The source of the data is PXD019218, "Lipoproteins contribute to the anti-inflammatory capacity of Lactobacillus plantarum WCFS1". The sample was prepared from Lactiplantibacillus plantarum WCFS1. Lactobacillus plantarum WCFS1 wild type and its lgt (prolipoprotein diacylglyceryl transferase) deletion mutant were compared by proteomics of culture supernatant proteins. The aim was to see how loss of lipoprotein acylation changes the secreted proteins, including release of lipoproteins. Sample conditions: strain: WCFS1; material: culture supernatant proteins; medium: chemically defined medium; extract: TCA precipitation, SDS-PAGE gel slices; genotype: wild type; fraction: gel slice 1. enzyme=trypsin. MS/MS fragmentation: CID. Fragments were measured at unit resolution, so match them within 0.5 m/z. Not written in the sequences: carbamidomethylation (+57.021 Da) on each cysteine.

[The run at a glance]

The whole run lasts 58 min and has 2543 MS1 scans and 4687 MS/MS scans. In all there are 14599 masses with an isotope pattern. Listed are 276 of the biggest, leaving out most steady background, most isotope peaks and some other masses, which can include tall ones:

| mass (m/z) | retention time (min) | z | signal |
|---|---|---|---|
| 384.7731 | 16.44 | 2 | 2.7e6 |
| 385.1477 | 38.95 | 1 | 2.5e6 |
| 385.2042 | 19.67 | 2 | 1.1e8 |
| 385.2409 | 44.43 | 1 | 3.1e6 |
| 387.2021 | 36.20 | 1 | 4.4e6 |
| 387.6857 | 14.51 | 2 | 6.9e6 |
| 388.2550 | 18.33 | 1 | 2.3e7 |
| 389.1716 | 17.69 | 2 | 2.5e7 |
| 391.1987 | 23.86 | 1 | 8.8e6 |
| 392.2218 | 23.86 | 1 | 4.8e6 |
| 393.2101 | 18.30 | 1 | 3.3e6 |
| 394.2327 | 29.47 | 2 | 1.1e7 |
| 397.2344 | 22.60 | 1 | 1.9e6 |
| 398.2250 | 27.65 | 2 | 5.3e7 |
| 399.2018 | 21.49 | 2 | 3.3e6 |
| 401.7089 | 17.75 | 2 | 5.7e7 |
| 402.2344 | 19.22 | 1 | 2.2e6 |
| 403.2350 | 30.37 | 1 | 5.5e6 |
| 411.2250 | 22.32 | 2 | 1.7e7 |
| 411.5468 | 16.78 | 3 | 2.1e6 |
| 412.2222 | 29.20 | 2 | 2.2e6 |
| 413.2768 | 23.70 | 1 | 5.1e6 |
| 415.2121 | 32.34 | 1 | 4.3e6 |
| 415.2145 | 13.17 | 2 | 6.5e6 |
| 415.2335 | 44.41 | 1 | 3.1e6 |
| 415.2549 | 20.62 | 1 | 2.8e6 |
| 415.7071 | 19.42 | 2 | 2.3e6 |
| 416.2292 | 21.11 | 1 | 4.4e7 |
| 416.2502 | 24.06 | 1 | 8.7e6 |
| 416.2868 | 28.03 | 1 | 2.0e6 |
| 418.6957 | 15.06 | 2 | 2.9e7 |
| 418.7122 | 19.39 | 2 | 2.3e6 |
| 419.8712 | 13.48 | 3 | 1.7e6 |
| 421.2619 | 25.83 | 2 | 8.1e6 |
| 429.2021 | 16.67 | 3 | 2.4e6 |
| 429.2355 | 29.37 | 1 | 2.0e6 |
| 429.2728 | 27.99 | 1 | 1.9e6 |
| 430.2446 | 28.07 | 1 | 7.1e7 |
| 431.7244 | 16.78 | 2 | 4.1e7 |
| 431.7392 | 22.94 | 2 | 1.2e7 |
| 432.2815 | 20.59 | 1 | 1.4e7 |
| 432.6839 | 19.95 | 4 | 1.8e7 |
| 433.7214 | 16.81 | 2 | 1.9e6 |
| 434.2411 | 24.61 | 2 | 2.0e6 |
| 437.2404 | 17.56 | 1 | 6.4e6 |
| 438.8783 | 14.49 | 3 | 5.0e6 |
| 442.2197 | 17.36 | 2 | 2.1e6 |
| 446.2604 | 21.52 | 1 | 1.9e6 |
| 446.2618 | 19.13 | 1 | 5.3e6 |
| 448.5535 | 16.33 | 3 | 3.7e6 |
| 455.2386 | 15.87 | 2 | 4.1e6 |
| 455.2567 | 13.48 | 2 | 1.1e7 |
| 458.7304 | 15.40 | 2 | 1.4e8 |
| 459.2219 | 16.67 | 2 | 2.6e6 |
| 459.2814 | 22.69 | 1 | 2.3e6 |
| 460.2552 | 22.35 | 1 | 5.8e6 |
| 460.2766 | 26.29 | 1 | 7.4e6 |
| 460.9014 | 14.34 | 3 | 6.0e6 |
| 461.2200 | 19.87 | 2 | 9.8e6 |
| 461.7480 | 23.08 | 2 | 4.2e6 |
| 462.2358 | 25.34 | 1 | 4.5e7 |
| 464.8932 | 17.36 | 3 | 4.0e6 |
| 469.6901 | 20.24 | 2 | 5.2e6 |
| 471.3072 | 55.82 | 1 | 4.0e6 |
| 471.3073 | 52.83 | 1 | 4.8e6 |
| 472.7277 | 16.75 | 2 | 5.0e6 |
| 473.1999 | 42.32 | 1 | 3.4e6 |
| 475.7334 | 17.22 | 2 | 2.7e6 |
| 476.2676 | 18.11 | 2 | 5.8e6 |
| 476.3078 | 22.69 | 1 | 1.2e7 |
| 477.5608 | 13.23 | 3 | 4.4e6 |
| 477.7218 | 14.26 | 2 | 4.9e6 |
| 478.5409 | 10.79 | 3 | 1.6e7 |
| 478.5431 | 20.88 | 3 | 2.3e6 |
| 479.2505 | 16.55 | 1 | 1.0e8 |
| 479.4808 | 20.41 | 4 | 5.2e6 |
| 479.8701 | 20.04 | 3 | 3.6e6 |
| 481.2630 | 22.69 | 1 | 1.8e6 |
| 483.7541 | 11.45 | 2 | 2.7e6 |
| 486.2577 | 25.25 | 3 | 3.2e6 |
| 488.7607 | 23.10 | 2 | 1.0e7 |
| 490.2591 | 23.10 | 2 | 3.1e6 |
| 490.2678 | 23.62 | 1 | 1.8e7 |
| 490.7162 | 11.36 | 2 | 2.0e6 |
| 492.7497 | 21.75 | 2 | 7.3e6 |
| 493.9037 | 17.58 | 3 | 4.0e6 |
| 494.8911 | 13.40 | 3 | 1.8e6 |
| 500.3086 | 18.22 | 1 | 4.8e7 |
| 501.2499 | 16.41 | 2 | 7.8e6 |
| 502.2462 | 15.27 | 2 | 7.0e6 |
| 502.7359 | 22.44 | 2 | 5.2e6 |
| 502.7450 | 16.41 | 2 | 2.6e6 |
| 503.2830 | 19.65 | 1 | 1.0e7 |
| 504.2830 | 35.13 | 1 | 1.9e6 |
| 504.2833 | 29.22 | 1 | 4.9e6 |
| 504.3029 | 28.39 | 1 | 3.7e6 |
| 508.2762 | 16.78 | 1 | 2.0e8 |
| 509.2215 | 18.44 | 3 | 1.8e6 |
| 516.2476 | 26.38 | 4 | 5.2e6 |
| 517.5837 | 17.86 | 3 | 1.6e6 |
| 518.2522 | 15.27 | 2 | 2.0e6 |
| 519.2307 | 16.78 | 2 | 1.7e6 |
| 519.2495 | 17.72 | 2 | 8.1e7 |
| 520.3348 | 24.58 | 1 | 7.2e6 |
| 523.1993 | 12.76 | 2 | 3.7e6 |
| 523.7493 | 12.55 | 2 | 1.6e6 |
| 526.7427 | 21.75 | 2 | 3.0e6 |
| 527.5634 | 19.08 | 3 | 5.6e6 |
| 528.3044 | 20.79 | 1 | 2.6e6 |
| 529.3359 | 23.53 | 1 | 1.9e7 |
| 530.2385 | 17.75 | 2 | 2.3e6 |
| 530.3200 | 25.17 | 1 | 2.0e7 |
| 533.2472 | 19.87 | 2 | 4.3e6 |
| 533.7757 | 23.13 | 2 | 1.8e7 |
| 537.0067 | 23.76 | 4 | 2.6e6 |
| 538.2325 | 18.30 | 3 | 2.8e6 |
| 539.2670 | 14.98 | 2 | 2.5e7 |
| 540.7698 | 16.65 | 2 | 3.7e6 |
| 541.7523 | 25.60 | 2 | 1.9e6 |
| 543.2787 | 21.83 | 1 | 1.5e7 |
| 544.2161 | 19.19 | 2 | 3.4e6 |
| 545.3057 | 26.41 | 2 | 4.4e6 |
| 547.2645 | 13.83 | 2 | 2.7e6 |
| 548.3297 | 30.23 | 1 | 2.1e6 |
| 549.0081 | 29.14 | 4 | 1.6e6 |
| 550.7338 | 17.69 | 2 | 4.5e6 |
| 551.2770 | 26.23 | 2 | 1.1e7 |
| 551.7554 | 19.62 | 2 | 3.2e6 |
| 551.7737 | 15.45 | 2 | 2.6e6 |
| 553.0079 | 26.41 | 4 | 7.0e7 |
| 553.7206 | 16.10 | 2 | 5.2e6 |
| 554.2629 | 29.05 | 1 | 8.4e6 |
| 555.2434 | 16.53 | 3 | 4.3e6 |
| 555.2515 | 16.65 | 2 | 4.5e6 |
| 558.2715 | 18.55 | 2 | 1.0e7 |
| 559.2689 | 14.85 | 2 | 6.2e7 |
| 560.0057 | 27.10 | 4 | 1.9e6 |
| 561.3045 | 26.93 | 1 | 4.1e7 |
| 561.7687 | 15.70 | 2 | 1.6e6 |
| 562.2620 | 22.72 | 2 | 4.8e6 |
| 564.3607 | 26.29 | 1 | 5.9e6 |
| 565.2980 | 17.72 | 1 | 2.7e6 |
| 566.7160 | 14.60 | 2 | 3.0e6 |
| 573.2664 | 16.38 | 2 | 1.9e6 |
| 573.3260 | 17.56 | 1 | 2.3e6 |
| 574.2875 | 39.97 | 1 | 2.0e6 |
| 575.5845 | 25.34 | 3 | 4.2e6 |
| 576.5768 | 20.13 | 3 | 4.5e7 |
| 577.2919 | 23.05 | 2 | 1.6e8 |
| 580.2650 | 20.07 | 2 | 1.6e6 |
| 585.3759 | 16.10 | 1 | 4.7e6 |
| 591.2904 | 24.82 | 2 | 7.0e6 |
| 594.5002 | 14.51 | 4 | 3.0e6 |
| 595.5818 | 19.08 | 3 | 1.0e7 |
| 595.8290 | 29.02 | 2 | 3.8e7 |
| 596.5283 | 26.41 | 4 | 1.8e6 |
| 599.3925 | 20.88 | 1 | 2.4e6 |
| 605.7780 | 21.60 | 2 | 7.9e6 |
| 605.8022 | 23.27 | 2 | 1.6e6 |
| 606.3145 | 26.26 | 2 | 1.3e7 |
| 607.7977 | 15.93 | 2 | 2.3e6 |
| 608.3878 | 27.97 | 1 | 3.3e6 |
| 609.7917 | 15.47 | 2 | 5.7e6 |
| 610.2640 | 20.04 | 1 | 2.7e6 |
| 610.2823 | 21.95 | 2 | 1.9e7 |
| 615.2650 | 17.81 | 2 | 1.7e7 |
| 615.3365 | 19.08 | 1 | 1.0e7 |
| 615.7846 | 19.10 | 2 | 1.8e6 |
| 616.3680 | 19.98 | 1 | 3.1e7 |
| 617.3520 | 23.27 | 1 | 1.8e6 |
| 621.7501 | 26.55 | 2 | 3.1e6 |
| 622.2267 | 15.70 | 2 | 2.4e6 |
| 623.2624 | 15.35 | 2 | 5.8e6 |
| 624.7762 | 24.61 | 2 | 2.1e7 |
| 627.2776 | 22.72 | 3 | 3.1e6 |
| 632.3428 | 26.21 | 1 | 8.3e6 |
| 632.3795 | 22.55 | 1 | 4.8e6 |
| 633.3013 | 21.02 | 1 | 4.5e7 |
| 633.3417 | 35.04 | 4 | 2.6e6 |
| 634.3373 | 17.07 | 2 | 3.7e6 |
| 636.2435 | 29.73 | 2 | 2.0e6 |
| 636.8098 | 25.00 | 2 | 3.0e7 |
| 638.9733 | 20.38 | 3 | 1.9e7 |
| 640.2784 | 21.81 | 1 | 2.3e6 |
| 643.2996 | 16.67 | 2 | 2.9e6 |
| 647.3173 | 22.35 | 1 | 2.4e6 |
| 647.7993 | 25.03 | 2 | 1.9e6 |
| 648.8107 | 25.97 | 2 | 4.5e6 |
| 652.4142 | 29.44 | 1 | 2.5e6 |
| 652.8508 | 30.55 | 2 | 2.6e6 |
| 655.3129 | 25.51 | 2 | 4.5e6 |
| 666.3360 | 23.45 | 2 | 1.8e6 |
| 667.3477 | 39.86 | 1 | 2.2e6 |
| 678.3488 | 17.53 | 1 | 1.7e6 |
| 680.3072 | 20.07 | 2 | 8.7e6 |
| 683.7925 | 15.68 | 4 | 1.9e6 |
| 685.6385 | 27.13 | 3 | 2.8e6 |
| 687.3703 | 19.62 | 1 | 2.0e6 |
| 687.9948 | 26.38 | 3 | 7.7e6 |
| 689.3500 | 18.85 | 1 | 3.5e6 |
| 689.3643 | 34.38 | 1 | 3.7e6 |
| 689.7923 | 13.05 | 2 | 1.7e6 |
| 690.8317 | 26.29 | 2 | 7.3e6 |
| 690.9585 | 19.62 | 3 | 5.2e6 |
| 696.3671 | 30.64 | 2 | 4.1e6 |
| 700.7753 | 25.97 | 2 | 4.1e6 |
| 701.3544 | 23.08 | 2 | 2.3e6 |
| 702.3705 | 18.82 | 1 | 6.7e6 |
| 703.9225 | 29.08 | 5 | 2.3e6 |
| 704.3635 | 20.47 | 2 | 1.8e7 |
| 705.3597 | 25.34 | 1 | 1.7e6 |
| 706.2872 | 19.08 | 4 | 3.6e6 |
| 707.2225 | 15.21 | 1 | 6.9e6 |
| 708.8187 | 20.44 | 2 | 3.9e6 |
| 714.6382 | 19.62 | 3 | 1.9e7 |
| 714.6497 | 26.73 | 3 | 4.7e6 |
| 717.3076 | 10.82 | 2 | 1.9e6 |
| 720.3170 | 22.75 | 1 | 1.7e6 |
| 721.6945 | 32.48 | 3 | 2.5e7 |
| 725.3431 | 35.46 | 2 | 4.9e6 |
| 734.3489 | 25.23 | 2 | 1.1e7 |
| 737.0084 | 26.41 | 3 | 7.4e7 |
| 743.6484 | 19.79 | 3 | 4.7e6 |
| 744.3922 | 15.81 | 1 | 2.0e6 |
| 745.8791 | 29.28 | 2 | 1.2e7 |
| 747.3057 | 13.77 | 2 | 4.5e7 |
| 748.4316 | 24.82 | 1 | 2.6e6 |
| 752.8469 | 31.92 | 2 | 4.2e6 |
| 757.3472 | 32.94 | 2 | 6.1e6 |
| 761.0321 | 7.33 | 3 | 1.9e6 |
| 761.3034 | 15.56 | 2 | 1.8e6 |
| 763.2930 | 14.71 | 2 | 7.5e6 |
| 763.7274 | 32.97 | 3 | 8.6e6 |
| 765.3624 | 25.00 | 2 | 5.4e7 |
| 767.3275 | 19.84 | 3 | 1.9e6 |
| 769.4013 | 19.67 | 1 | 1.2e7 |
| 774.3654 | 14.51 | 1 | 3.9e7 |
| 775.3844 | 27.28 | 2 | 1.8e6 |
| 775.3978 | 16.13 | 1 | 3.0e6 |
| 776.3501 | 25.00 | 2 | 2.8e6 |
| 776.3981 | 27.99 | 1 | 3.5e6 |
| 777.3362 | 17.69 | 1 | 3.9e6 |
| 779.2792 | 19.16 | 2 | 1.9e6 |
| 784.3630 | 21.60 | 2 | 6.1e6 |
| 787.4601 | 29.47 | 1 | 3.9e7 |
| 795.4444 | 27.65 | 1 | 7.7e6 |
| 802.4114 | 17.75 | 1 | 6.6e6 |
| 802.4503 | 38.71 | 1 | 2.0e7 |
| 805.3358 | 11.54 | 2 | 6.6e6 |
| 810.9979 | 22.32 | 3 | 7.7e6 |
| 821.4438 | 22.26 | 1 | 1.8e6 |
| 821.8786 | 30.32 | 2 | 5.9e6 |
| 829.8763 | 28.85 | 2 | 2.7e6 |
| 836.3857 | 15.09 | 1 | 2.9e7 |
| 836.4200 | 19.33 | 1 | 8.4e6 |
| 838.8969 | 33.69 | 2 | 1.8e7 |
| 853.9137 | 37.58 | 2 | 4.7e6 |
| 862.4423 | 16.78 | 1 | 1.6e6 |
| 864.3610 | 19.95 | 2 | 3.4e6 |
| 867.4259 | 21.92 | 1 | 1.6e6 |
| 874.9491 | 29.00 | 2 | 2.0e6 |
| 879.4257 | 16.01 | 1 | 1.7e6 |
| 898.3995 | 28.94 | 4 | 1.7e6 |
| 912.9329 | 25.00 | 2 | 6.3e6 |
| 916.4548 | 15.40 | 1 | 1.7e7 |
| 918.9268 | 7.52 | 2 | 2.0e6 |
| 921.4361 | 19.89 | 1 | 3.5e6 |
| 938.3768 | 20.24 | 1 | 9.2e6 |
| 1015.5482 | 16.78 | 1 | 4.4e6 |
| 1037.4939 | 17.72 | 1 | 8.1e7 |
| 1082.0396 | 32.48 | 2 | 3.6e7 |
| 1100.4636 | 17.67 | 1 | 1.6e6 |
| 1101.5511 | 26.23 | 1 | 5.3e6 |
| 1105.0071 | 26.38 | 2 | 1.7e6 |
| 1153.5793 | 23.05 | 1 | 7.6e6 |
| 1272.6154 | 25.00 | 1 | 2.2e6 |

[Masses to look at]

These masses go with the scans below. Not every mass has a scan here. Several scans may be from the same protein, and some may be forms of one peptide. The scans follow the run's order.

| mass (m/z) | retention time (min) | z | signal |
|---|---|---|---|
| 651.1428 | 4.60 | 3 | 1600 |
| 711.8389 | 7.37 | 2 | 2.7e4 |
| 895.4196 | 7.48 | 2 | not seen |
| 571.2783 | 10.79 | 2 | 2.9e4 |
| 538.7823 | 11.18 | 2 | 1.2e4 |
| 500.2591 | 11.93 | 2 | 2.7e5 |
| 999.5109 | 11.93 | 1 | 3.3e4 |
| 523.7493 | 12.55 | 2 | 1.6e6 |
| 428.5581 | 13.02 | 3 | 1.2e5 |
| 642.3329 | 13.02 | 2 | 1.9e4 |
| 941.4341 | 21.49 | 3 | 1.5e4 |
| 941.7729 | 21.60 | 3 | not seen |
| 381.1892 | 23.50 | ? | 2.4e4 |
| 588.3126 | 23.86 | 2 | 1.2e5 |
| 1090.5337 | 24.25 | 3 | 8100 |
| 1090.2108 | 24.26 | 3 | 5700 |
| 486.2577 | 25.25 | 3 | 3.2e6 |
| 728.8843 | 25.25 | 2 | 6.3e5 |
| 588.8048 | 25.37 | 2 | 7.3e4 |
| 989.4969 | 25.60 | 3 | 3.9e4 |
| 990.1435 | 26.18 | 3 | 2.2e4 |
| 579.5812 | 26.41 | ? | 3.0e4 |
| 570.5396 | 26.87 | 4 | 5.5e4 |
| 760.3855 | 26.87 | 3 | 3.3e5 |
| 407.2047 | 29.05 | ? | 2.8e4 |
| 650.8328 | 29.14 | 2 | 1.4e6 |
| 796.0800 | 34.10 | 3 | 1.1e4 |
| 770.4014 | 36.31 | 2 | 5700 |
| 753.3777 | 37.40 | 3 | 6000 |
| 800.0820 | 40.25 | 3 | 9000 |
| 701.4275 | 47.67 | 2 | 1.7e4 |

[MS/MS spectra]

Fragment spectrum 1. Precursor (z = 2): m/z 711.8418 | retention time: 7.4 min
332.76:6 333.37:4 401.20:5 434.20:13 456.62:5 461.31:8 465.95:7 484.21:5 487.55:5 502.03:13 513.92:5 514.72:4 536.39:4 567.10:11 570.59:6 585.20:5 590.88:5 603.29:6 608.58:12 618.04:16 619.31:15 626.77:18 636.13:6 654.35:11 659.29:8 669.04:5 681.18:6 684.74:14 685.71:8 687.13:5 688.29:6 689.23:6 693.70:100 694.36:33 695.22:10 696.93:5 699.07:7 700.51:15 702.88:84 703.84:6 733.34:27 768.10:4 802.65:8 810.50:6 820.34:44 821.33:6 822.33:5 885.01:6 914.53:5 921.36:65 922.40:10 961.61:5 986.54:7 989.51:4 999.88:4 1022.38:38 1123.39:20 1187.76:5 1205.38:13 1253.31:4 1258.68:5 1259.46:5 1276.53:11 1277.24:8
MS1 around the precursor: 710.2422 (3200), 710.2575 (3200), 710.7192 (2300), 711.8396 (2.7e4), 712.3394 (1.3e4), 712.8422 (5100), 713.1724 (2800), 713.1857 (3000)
Leading candidate: VAETTTSNNATDAK, 99%
Ions assigned:
- p-H2O^2, 702.88
- y9, 921.36
- y8, 820.34
- y10, 1022.38
- y7, 733.34
- y11, 1123.39
- y12^2, 626.77
- y6, 619.31
- b12, 1205.38
- y4, 434.20
- b13, 1276.53
- y9 M+1, 922.40
- y9^2, 461.31
- y8 M+1, 821.33
- b6, 603.29
- b6-H2O, 585.20
- b4, 401.20
- b5-H2O, 484.21
- b10, 989.51

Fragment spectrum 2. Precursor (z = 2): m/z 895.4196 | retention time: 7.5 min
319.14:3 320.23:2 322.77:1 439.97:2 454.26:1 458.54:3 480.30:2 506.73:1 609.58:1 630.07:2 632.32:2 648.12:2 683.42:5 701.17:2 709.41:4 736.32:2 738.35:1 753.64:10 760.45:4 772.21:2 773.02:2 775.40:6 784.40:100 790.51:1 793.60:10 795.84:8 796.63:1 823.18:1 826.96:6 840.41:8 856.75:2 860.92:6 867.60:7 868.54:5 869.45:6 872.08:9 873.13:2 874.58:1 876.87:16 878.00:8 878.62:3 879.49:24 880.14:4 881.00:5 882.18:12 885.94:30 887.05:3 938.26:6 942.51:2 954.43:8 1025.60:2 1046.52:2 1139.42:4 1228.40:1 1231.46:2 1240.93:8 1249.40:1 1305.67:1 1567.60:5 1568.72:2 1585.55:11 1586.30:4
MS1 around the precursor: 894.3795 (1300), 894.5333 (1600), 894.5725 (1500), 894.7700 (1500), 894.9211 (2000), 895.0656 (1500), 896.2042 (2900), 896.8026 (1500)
Leading candidate: no reliable match

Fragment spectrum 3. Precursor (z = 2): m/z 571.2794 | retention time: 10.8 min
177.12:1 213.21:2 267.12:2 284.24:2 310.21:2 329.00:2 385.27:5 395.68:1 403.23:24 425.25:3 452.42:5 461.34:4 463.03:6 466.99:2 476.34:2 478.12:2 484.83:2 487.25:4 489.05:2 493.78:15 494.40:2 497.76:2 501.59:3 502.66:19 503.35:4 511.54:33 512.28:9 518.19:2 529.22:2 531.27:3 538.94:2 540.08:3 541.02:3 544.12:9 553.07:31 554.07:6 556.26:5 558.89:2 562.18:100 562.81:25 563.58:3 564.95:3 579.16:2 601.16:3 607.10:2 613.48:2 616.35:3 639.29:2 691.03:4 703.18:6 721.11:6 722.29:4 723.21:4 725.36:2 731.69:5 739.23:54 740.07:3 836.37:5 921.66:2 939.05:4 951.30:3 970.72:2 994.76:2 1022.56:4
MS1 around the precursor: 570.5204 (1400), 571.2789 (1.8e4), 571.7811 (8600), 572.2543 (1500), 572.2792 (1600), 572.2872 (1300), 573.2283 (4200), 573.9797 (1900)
Leading candidate: TTTIHNAPDAT, 99%
Ions assigned:
- p-H2O^2, 562.18
- b7, 739.23
- b10^2 or y10-H2O^2, 511.54
- y4, 403.23
- b10-H2O^2, 502.66
- b8, 836.37
- b9, 951.30
- b7 M+1, 740.07

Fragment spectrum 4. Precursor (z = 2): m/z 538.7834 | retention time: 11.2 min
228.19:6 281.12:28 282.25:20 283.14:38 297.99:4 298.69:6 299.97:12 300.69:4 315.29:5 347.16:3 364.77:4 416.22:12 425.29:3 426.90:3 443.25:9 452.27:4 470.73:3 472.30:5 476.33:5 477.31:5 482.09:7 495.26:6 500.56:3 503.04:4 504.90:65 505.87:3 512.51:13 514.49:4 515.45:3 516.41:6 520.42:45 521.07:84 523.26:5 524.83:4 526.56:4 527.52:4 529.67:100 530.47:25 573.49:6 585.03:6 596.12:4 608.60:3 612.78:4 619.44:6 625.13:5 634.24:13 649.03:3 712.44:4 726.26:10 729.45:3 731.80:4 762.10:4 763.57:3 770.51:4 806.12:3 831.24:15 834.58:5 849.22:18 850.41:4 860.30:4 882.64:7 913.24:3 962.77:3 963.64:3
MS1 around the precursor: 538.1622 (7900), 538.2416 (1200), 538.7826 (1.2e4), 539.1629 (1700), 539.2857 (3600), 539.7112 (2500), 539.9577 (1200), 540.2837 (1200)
Leading candidate: LNSQTGELSK, 98%
Ions assigned:
- p-H2O^2, 529.67
- y8, 849.22
- y8-H2O, 831.24
- y6, 634.24
- y8-H2O^2, 416.22
- b4, 443.25
- b2, 228.19
- y4, 476.33
- y8 M+1, 850.41
- b3-NH3, 297.99
- b7-H2O, 712.44
- y3, 347.16

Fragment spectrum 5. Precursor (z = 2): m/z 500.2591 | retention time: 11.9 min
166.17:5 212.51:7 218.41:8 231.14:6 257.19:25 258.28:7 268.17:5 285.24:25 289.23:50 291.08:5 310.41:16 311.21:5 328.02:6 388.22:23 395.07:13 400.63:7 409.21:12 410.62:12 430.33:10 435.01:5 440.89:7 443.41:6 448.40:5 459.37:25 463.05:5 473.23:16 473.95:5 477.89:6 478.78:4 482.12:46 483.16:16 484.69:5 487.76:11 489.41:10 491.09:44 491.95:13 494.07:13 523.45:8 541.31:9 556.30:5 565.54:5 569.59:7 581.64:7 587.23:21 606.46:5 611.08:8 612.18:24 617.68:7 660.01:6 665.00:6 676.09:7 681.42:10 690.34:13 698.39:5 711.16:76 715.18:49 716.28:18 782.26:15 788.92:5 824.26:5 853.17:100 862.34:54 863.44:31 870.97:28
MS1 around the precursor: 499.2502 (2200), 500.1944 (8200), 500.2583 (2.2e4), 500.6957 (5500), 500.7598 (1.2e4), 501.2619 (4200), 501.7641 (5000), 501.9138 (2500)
Leading candidate: (pyro)-QATEQAVAAK, 99%
Ions assigned:
- b9, 853.17
- b7, 711.16
- y3, 289.23
- p-H2O^2, 491.09
- y5, 459.37
- b6, 612.18
- y4, 388.22
- y6, 587.23
- b8, 782.26
- b4-H2O, 395.07
- y8^2, 409.21
- b5, 541.31
- y7-H2O, 698.39

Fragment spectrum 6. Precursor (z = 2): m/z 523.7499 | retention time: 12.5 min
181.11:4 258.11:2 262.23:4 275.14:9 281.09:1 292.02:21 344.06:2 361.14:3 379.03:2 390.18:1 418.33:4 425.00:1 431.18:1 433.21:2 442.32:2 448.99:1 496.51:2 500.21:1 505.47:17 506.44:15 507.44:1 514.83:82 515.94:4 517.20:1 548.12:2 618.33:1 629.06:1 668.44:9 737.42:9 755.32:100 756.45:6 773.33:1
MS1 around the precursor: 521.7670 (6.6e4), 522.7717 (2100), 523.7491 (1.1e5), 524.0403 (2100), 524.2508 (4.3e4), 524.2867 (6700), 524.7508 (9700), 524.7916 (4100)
Leading candidate: YQSYSGVSR, 99%
Ions assigned:
- y7, 755.32
- p-H2O^2, 514.83
- b2, 292.02
- y5, 505.47
- b2-NH3, 275.14
- y6, 668.44
- y7-H2O, 737.42
- y7 M+1, 756.45
- y4, 418.33
- y2, 262.23
- b3, 379.03
- y3-NH3, 344.06
- y8-H2O^2, 433.21

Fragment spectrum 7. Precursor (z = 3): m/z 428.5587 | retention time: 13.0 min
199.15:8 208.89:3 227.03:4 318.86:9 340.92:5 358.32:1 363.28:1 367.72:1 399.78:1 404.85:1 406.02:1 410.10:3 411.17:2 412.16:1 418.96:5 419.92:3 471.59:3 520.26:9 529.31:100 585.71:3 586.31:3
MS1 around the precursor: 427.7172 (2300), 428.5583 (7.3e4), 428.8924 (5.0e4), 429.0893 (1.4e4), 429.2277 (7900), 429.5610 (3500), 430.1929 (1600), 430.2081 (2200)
Leading candidate: LIDSGDHIASQK, 90%
Ions assigned:
- y10^2, 529.31
- y10-H2O^2, 520.26
- a2, 199.15
- b2, 227.03
- y9^2, 471.59
- y11^2, 585.71

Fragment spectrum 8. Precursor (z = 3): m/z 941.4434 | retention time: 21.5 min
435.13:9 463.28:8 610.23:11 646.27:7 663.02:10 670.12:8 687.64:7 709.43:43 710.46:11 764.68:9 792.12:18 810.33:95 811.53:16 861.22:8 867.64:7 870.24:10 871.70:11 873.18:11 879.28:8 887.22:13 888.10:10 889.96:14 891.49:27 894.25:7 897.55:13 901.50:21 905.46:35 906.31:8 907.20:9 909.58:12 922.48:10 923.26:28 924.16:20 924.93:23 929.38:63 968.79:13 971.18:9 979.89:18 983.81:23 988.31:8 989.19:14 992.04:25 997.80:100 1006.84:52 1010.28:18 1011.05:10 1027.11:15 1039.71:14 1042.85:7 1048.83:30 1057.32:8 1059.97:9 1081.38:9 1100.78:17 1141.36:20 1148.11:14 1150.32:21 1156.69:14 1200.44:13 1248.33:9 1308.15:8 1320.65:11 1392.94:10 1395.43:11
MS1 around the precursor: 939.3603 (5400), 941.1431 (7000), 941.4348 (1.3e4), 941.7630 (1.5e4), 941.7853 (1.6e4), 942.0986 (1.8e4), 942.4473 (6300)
Leading candidate: YVM(ox)ISQTTTNDNNNQATVTPASGSYK isolated at M+1, 30% or YVM(ox)ISQTTTNDNNN(deam)QATVTPASGSYK, 15% or YVM(ox)ISQTTTN(deam)DNNNQATVTPASGSYK, 15% or YVM(ox)ISQTTTNDNN(deam)NQATVTPASGSYK, 10%
Ions assigned, taking the likeliest candidate:
- b18-H2O^2, 997.80
- y8, 810.33
- b18^2, 1006.84
- y7, 709.43
- y19^2, 992.04
- y22^2, 1150.32
- y10, 1010.28
- b16-H2O^2, 897.55
- y9, 909.58
- b5, 610.23
- y7 M+1, 710.46
- b8-H2O, 922.48
- y11, 1081.38
- b19^2, 1057.32
- y20^2, 1042.85

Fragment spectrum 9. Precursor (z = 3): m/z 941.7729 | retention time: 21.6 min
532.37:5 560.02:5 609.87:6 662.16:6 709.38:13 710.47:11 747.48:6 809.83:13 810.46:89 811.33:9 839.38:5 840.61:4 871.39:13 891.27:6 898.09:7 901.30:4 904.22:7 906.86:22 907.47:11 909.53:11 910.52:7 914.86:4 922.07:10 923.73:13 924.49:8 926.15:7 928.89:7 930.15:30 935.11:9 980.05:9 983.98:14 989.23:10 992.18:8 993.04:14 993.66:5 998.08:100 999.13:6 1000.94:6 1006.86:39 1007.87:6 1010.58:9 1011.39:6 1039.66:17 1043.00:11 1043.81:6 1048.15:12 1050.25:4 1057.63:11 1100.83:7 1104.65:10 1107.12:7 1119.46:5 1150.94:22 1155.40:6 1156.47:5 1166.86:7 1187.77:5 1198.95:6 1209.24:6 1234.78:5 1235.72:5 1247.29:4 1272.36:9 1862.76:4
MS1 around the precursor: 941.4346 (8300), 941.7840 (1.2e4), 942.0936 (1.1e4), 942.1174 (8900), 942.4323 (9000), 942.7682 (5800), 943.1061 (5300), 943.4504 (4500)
Leading candidate: YVM(ox)ISQTTTN(deam)DNNNQATVTPASGSYK isolated at M+1, 45% or YVM(ox)ISQTTTNDN(deam)NNQATVTPASGSYK isolated at M+1, 45%
Ions assigned, taking the likeliest candidate:
- b18-H2O^2, 998.08
- y8, 810.46
- b18^2, 1006.86
- y22^2, 1150.94
- b16^2, 906.86
- b15^2, 871.39
- y7, 709.38
- y20^2, 1043.00
- b19^2, 1057.63
- y9, 909.53
- y8 M+1, 811.33
- y10, 1010.58
- y9 M+1, 910.52
- b16-H2O^2, 898.09
- y21^2, 1107.12
- y10 M+1, 1011.39
- y10-NH3, 993.66
- b7, 839.38

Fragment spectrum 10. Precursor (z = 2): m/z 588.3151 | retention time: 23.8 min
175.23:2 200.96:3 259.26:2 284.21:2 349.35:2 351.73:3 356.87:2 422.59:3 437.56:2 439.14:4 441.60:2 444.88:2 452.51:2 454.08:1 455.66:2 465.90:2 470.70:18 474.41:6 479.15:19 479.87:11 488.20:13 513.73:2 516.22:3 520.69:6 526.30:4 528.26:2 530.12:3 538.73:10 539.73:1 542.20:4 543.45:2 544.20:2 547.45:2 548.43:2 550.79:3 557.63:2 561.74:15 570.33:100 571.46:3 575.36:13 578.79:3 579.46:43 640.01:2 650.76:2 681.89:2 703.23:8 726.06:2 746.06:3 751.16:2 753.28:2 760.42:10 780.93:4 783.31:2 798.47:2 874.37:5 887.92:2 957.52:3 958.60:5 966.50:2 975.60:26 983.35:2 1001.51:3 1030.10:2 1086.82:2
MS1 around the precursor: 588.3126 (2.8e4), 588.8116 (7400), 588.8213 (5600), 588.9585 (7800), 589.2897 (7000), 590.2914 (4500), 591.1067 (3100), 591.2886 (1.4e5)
Leading candidate: VTTNGQTWLR, 99%
Ions assigned:
- p-H2O^2, 579.46
- y8, 975.60
- y4, 575.36
- y8^2, 488.20
- y6, 760.42
- y9^2, 538.73
- y5, 703.23
- y3, 474.41
- y8-NH3, 958.60
- y7, 874.37
- b9, 1001.51
- b2, 200.96
- y8-H2O, 957.52

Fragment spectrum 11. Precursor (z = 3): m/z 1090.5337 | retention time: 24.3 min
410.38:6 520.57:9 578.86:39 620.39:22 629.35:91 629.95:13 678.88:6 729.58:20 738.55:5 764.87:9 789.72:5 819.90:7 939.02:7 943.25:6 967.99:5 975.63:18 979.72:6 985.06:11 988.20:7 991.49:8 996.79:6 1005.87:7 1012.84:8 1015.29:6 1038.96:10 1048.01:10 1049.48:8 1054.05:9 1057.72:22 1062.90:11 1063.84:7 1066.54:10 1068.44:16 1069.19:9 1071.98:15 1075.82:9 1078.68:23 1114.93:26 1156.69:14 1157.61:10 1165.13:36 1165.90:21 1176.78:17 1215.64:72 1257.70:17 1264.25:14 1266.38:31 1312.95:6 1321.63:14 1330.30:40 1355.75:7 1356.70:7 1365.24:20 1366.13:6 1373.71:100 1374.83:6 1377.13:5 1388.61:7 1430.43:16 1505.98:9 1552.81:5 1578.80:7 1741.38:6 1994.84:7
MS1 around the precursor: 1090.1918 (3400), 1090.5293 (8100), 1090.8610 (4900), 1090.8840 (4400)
Leading candidate: YVM(ox)ISQTTTNDNNNQATVTPASGSYKFTAK isolated at M+1, 95%
Ions assigned:
- y26^2, 1373.71
- y18^3 or y12^2, 629.35
- y23^2, 1215.64
- y25^2, 1330.30
- y11^2, 578.86
- y22^2, 1165.13
- y24^2, 1266.38
- y21^2, 1114.93
- y20^2, 1057.72
- y14^2, 729.58
- y12, 1257.70
- y27^2, 1430.43
- y11, 1156.69
- b19-H2O^2, 1048.01
- y11 M+1, 1157.61
- y15^2, 764.87
- b18-NH3, 1994.84
- y13, 1356.70
- y16-H2O^2, 819.90
- y13^2, 678.88
- b3, 410.38
- y18^2, 943.25
- b29-H2O^2, 1552.81
- b6, 738.55

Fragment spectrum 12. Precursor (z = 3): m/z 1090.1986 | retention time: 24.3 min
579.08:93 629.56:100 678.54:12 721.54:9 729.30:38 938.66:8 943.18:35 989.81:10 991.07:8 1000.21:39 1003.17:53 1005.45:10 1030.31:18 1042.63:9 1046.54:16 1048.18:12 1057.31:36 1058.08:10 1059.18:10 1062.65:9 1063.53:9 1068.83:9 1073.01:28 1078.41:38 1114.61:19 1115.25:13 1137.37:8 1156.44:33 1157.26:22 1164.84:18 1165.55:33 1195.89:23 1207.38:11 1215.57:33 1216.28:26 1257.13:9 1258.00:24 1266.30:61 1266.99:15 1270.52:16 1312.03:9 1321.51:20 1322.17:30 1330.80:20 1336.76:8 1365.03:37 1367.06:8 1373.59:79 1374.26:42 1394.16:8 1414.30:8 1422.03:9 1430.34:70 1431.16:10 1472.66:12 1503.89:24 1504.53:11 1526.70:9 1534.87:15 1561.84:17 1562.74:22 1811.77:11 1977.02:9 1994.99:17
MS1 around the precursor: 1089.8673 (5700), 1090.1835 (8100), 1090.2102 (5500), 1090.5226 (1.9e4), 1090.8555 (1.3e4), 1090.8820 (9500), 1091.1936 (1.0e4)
Leading candidate: YVM(ox)ISQTTTNDNNNQATVTPASGSYKFTAK, 99%
Ions assigned:
- y11^2, 579.08
- y26^2, 1373.59
- y27^2, 1430.34
- y24^2, 1266.30
- y28^3, 1003.17
- y19^2, 1000.21
- y14^2, 729.30
- b19^2 or y20^2, 1057.31
- y18^2, 943.18
- y11, 1156.44
- y22^2, 1165.55
- y23^2, 1215.57
- y28^2, 1503.89
- y11 M+1, 1157.26
- y21^2, 1114.61
- b29^2, 1561.84
- b11, 1270.52
- b19-H2O^2, 1048.18
- b16, 1811.77
- b28^2, 1526.70
- y19-H2O^2, 991.07

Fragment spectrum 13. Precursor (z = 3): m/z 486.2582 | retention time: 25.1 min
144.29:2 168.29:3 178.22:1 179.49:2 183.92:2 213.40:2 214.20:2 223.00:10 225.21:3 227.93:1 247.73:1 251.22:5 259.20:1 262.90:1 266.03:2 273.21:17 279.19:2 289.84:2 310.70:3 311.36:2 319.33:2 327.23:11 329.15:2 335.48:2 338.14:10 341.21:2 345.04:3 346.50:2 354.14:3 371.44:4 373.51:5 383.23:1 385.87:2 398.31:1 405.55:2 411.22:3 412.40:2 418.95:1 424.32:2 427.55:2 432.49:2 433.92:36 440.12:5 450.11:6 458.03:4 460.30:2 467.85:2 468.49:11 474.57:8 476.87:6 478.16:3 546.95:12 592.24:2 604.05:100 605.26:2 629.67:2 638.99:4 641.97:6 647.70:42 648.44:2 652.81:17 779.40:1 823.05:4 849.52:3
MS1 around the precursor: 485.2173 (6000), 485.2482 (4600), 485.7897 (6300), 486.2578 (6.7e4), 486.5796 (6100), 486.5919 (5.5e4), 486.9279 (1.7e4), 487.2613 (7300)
Leading candidate: YSNLIGVTDYRR, 99%
Ions assigned:
- y10^2, 604.05
- y11^2, 647.70
- y7^2, 433.92
- y9^2, 546.95
- y8^3, 327.23
- a2, 223.00
- b11^2, 641.97
- b2, 251.22
- b4, 478.16
- b6, 648.44

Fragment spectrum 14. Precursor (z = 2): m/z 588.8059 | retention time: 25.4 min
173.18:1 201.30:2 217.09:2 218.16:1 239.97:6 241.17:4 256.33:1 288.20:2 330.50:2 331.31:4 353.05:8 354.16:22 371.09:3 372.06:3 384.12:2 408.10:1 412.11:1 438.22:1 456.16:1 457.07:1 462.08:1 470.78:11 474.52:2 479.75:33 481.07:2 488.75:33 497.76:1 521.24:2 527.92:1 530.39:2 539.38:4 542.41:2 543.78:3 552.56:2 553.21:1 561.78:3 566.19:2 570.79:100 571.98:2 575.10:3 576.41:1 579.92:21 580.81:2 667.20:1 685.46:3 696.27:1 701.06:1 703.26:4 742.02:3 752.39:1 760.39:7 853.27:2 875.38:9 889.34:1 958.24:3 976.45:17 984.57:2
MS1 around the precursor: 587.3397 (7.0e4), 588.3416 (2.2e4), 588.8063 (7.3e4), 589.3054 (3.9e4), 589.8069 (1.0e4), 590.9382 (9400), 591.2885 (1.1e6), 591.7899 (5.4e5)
Leading candidate: VTTN(deam)GQTWLR, 98%
Ions assigned:
- y8^2, 488.75
- y8-H2O^2, 479.75
- p-H2O^2, 579.92
- y8, 976.45
- y7, 875.38
- y6, 760.39
- y9^2, 539.38
- y2, 288.20

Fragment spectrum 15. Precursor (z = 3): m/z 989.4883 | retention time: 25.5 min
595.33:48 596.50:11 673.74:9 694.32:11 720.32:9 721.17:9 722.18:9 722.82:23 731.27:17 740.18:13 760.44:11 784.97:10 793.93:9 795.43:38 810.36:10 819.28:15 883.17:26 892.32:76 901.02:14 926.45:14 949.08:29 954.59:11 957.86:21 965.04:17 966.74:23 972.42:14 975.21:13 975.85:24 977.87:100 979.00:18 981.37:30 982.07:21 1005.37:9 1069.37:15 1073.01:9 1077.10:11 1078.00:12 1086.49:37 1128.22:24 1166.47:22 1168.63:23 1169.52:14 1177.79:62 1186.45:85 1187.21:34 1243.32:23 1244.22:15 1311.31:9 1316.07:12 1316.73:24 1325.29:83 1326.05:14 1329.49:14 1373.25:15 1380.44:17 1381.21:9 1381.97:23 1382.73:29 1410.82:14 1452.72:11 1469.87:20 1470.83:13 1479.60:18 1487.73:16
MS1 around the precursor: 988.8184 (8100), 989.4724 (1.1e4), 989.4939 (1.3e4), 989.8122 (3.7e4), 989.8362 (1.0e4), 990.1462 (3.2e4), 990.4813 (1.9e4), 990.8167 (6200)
Leading candidate: TTTIHNAPDATSAVVGTYNAGETVNYNGK, 90%
Ions assigned:
- b24^2, 1186.45
- b26^2, 1325.29
- b24-H2O^2, 1177.79
- y5, 595.33
- y7, 795.43
- b22^2, 1086.49
- y9, 981.37
- y11, 1166.47
- b19^2, 957.86
- b15, 1479.60
- y14, 1487.73
- b17^2 or b8-NH3, 819.28
- y12, 1329.49
- b18^2, 901.02
- b28^2, 1410.82
- y6, 694.32
- y5 M+1, 596.50
- b10-NH3, 1005.37
- y15^2, 793.93

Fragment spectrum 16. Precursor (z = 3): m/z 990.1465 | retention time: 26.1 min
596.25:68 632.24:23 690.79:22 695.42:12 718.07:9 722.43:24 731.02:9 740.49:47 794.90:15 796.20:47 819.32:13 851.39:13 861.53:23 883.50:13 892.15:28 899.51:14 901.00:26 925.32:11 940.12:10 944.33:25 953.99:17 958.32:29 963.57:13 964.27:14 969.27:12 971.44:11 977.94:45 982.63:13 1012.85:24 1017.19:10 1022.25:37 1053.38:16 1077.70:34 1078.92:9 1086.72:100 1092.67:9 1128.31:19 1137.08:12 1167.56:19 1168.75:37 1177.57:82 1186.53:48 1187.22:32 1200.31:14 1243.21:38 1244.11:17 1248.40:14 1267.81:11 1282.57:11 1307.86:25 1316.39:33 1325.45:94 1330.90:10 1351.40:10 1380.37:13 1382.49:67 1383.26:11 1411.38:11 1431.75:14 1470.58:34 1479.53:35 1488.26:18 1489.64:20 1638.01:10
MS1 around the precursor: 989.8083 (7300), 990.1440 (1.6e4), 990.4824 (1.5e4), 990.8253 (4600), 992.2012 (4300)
Leading candidate: TTTIHNAPDATSAVVGTYNAGETVNYN(deam)GK isolated at M+1, 90%
Ions assigned:
- b22^2, 1086.72
- b26^2, 1325.45
- b24-H2O^2, 1177.57
- y5, 596.25
- b27^2, 1382.49
- b24^2, 1186.53
- y7, 796.20
- b15^2, 740.49
- b25^2, 1243.21
- b10 or b21^2, 1022.25
- b15, 1479.53
- b19^2, 958.32
- b18^2, 901.00
- b21-H2O^2, 1012.85
- b14^2, 690.79
- y11, 1167.56
- y10, 1053.38
- y9-H2O or y19-H2O^2, 964.27
- b14, 1380.37
- b17^2 or b8-NH3, 819.32
- y6, 695.42
- b23^2, 1137.08
- y8, 925.32
- b28^2, 1411.38

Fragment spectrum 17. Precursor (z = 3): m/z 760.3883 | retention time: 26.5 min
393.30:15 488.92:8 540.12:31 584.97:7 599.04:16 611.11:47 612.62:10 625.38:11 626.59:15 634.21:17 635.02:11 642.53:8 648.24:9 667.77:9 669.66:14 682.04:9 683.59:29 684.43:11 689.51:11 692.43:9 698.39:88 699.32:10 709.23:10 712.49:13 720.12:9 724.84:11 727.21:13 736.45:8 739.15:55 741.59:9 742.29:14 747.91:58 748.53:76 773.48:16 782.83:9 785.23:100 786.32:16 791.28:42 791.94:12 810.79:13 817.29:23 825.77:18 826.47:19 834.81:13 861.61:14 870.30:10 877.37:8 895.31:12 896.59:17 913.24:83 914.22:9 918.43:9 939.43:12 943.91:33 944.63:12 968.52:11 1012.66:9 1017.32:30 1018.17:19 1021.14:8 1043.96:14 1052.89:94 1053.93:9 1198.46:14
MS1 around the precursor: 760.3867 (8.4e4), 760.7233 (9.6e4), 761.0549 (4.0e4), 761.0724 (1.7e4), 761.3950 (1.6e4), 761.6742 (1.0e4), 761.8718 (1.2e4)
Leading candidate: ISPKIETAVAADAVQSSAM(ox)M(ox)AR, 99%
Ions assigned:
- y7, 785.23
- b21^2, 1052.89
- y6, 698.39
- y8, 913.24
- b15^2, 747.91
- y5, 611.11
- b16^2, 791.28
- b19^2, 943.91
- y4, 540.12
- b20^2, 1017.32
- b13^2, 634.21
- y7 M+1, 786.32
- b12^2, 599.04
- y3 or y7^2, 393.30
- y11, 1198.46
- b17^2, 834.81
- b9, 939.43
- y8-H2O, 895.31
- b13-H2O^2, 625.38
- y6 M+1, 699.32
- b18^2, 870.30
- y8 M+1, 914.22
- y14^2, 720.12

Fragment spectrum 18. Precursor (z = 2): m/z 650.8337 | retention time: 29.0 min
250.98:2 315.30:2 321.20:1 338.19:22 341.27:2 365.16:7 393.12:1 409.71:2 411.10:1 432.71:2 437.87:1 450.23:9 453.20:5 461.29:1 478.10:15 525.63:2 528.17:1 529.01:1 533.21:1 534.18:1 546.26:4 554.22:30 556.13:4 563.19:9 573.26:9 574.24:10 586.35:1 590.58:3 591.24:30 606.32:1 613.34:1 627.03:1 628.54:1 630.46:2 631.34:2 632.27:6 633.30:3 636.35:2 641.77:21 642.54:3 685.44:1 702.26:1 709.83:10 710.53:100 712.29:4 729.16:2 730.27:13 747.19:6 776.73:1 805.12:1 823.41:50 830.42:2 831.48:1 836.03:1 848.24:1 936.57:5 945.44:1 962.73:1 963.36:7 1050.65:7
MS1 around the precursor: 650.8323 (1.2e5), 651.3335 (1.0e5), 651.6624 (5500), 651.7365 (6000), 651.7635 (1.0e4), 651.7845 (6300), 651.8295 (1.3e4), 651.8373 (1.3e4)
Leading candidate: YSNLIGVTDYR, 99%
Ions assigned:
- y6, 710.53
- y7, 823.41
- b5, 591.24
- y4, 554.22
- y2, 338.19
- p-H2O^2, 641.77
- b4, 478.10
- b7-NH3, 730.27
- b5-NH3, 574.24
- a4, 450.23
- a5, 563.19
- b5-H2O, 573.26
- y9, 1050.65
- b9, 963.36
- b3, 365.16
- y3, 453.20
- y8, 936.57
- b8-H2O, 830.42
- b6-NH3, 631.34
- b6-H2O, 630.46
- b2, 250.98

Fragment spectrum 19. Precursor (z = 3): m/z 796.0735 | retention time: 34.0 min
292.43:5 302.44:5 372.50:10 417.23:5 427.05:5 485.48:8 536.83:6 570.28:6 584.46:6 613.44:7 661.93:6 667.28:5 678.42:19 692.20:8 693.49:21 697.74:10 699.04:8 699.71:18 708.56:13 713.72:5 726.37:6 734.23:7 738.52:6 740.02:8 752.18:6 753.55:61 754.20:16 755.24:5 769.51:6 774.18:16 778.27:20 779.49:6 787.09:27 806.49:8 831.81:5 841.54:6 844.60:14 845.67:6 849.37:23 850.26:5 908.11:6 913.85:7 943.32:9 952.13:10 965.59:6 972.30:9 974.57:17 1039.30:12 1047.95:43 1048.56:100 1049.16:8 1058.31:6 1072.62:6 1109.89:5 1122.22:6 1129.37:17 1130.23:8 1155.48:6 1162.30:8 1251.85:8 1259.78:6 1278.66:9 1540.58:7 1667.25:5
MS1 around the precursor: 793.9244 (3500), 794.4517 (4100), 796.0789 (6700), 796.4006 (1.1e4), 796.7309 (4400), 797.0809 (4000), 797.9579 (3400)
Leading candidate: KYPNWSASVEDHGAFLVVNPR, 99%
Ions assigned:
- y20^3, 753.55
- y19^2, 1047.95
- y16^2, 849.37
- y20^2, 1129.37
- y7, 844.60
- y19-H2O^2, 1039.30
- y6, 697.74
- b19^2, 1058.31
- y5, 584.46
- b2, 292.43
- y10, 1109.89

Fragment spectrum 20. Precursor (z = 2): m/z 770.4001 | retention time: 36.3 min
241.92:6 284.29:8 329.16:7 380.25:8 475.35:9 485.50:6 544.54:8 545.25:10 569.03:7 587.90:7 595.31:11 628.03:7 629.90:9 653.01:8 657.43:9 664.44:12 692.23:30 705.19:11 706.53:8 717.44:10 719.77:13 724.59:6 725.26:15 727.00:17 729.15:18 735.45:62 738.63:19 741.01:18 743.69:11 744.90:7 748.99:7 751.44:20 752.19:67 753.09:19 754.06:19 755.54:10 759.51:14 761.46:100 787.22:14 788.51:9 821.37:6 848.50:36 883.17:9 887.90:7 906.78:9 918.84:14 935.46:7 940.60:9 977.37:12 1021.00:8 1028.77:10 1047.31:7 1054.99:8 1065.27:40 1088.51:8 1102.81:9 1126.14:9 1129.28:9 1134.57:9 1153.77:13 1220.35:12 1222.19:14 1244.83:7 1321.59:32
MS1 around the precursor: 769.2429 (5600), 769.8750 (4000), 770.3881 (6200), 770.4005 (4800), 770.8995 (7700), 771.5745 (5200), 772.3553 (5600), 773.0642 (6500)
Leading candidate: AM(ox)TS(fo)QEIFLSQIK, 80% or AM(ox)T(fo)SQEIFLSQIK, 5%
Ions assigned, taking the likeliest candidate:
- p-H2O^2, 761.46
- y6, 735.45
- b9, 1065.27
- y7, 848.50
- y11, 1321.59
- b6, 692.23
- b7-H2O, 787.22
- y8, 977.37
- y10, 1220.35
- b5-H2O, 545.25
- y4, 475.35
- y9-NH3, 1088.51
- b8-NH3, 935.46
- b9-H2O, 1047.31

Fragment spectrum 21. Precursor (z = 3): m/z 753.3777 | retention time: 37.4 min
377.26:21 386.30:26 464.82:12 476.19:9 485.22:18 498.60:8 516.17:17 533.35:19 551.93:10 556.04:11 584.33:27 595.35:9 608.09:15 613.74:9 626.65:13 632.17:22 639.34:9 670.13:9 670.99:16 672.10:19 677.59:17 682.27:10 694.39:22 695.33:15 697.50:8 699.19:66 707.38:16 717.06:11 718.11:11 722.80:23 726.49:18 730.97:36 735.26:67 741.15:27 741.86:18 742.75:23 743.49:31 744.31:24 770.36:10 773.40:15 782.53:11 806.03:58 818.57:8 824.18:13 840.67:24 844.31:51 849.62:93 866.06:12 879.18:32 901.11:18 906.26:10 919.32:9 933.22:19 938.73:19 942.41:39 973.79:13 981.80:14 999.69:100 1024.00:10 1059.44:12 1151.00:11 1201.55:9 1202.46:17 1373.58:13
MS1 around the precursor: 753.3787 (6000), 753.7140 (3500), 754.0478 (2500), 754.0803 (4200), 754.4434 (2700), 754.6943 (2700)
Compared with scan 19, the neutral mass is about 128.09 Da lighter. Recurring here: that scan's y5, y6, y7 and y16^2.
Leading candidate: YPNWSASVEDHGAFLVVNPR, 99%
Ions assigned:
- y18^2, 999.69
- y16^2, 849.62
- y15^2, 806.03
- y7, 844.31
- y17^2, 942.41
- y5, 584.33
- y3, 386.30
- b12^2, 672.10
- y4, 485.22
- y12^2, 677.59
- y14^2, 770.36
- y6, 697.50

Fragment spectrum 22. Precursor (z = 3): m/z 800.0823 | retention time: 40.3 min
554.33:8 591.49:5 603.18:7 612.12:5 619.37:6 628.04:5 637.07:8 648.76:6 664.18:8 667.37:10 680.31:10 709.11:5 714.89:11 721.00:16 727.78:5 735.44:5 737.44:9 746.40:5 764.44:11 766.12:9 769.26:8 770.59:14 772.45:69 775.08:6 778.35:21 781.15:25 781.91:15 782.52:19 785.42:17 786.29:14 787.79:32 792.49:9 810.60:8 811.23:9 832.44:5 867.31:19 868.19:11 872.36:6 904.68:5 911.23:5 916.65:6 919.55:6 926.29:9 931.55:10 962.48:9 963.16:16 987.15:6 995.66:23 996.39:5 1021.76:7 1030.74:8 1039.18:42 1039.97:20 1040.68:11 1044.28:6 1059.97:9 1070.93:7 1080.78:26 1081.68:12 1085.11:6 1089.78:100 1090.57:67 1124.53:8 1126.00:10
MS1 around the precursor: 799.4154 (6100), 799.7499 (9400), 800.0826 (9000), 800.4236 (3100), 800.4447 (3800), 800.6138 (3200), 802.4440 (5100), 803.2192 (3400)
Leading candidate: AM(ox)TSQEIFLSQIKAGAISGWNK isolated at M+2, 95%
Ions assigned:
- y20^2, 1089.78
- y19^2, 1039.18
- y18^2, 995.66
- y16^2, 867.31
- y13^2, 680.31
- y17^2, 931.55
- b6, 664.18
- b10, 1124.53
- y12^2, 637.07
- y15^2, 810.60
- y8, 832.44

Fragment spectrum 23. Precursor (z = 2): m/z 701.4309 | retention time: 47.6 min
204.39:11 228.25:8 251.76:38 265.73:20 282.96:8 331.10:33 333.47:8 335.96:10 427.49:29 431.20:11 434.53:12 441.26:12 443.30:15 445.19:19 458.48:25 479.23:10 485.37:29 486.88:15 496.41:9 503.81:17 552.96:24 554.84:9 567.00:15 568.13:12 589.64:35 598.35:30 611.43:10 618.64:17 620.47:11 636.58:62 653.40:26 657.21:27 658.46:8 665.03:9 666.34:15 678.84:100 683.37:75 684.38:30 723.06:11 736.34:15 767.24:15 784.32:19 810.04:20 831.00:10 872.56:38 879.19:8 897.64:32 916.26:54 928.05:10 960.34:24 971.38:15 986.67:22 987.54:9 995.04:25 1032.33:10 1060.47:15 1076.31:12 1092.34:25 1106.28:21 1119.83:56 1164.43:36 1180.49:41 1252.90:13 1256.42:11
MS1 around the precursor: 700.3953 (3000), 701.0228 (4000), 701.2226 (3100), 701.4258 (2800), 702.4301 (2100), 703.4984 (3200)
Leading candidate: unknown

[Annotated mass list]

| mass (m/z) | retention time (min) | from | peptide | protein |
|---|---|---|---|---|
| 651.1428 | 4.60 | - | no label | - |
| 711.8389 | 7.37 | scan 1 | VAETTTSNNATDAK | Cystine ABC transporter, substrate binding protein (F9UTB5) |
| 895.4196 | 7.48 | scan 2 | no label | - |
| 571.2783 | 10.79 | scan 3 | TTTIHNAPDAT | acm2 |
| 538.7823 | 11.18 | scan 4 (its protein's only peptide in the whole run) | LNSQTGELSK | Hypothetical membrane protein (F9URZ3) (rests on one peptide) |
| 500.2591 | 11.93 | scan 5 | (pyro)-QATEQAVAAK | acm2 |
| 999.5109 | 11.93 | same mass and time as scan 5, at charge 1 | (pyro)-QATEQAVAAK | acm2 |
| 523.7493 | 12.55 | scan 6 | YQSYSGVSR | acm2 |
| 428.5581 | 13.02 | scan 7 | LIDSGDHIASQK | Cystine ABC transporter, substrate binding protein (F9UTB5) |
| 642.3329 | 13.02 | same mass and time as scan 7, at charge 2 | LIDSGDHIASQK | Cystine ABC transporter, substrate binding protein (F9UTB5) |
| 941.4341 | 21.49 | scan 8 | YVM(ox)ISQTTTNDNNNQATVTPASGSYK isolated at M+1 (only a guess) | acm2, if the peptide is right |
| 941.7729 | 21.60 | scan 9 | YVM(ox)ISQTTTN(deam)DNNNQATVTPASGSYK isolated at M+1 (uncertain) | acm2 |
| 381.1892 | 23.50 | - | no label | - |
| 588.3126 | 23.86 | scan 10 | VTTNGQTWLR | acm2 |
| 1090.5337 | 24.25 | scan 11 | YVM(ox)ISQTTTNDNNNQATVTPASGSYKFTAK isolated at M+1 | acm2 |
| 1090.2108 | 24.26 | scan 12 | YVM(ox)ISQTTTNDNNNQATVTPASGSYKFTAK | acm2 |
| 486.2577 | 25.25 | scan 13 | YSNLIGVTDYRR | acm2 |
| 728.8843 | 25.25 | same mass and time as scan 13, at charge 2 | YSNLIGVTDYRR | acm2 |
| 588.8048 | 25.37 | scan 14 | VTTN(deam)GQTWLR | acm2 |
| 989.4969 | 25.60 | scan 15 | TTTIHNAPDATSAVVGTYNAGETVNYNGK | acm2 |
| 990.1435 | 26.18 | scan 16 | TTTIHNAPDATSAVVGTYNAGETVNYN(deam)GK isolated at M+1 | acm2 |
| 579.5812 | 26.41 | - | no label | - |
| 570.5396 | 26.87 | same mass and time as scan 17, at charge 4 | ISPKIETAVAADAVQSSAM(ox)M(ox)AR | acm2 |
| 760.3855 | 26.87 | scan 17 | ISPKIETAVAADAVQSSAM(ox)M(ox)AR | acm2 |
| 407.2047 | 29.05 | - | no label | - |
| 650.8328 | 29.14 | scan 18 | YSNLIGVTDYR | acm2 |
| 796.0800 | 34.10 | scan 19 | KYPNWSASVEDHGAFLVVNPR | acm2 |
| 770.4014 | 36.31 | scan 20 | AM(ox)TS(fo)QEIFLSQIK (site uncertain) | acm2 |
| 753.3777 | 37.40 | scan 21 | YPNWSASVEDHGAFLVVNPR | acm2 |
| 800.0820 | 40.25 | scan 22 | AM(ox)TSQEIFLSQIKAGAISGWNK isolated at M+2 | acm2 |
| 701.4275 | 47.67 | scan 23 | no label | - |

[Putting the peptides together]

- Scans 1 and 7: 2 peptides of Cystine ABC transporter, substrate binding protein (lp_3209, F9UTB5). These scans cover residues 151-164 and 212-223 of its 267 residues.
- Scans 3, 5, 6, 9, 10, 11, 12, 13, 14, 15, 16, 17, 18, 19, 20, 21 and 22: 14 peptides of Cell wall hydrolase/muramidase (acm2, F9URD9). These scans cover residues 205-236, 240-261, 324-356, 424-452, 463-501 and 606-615 of its 785 residues. Scan 8 may belong here too.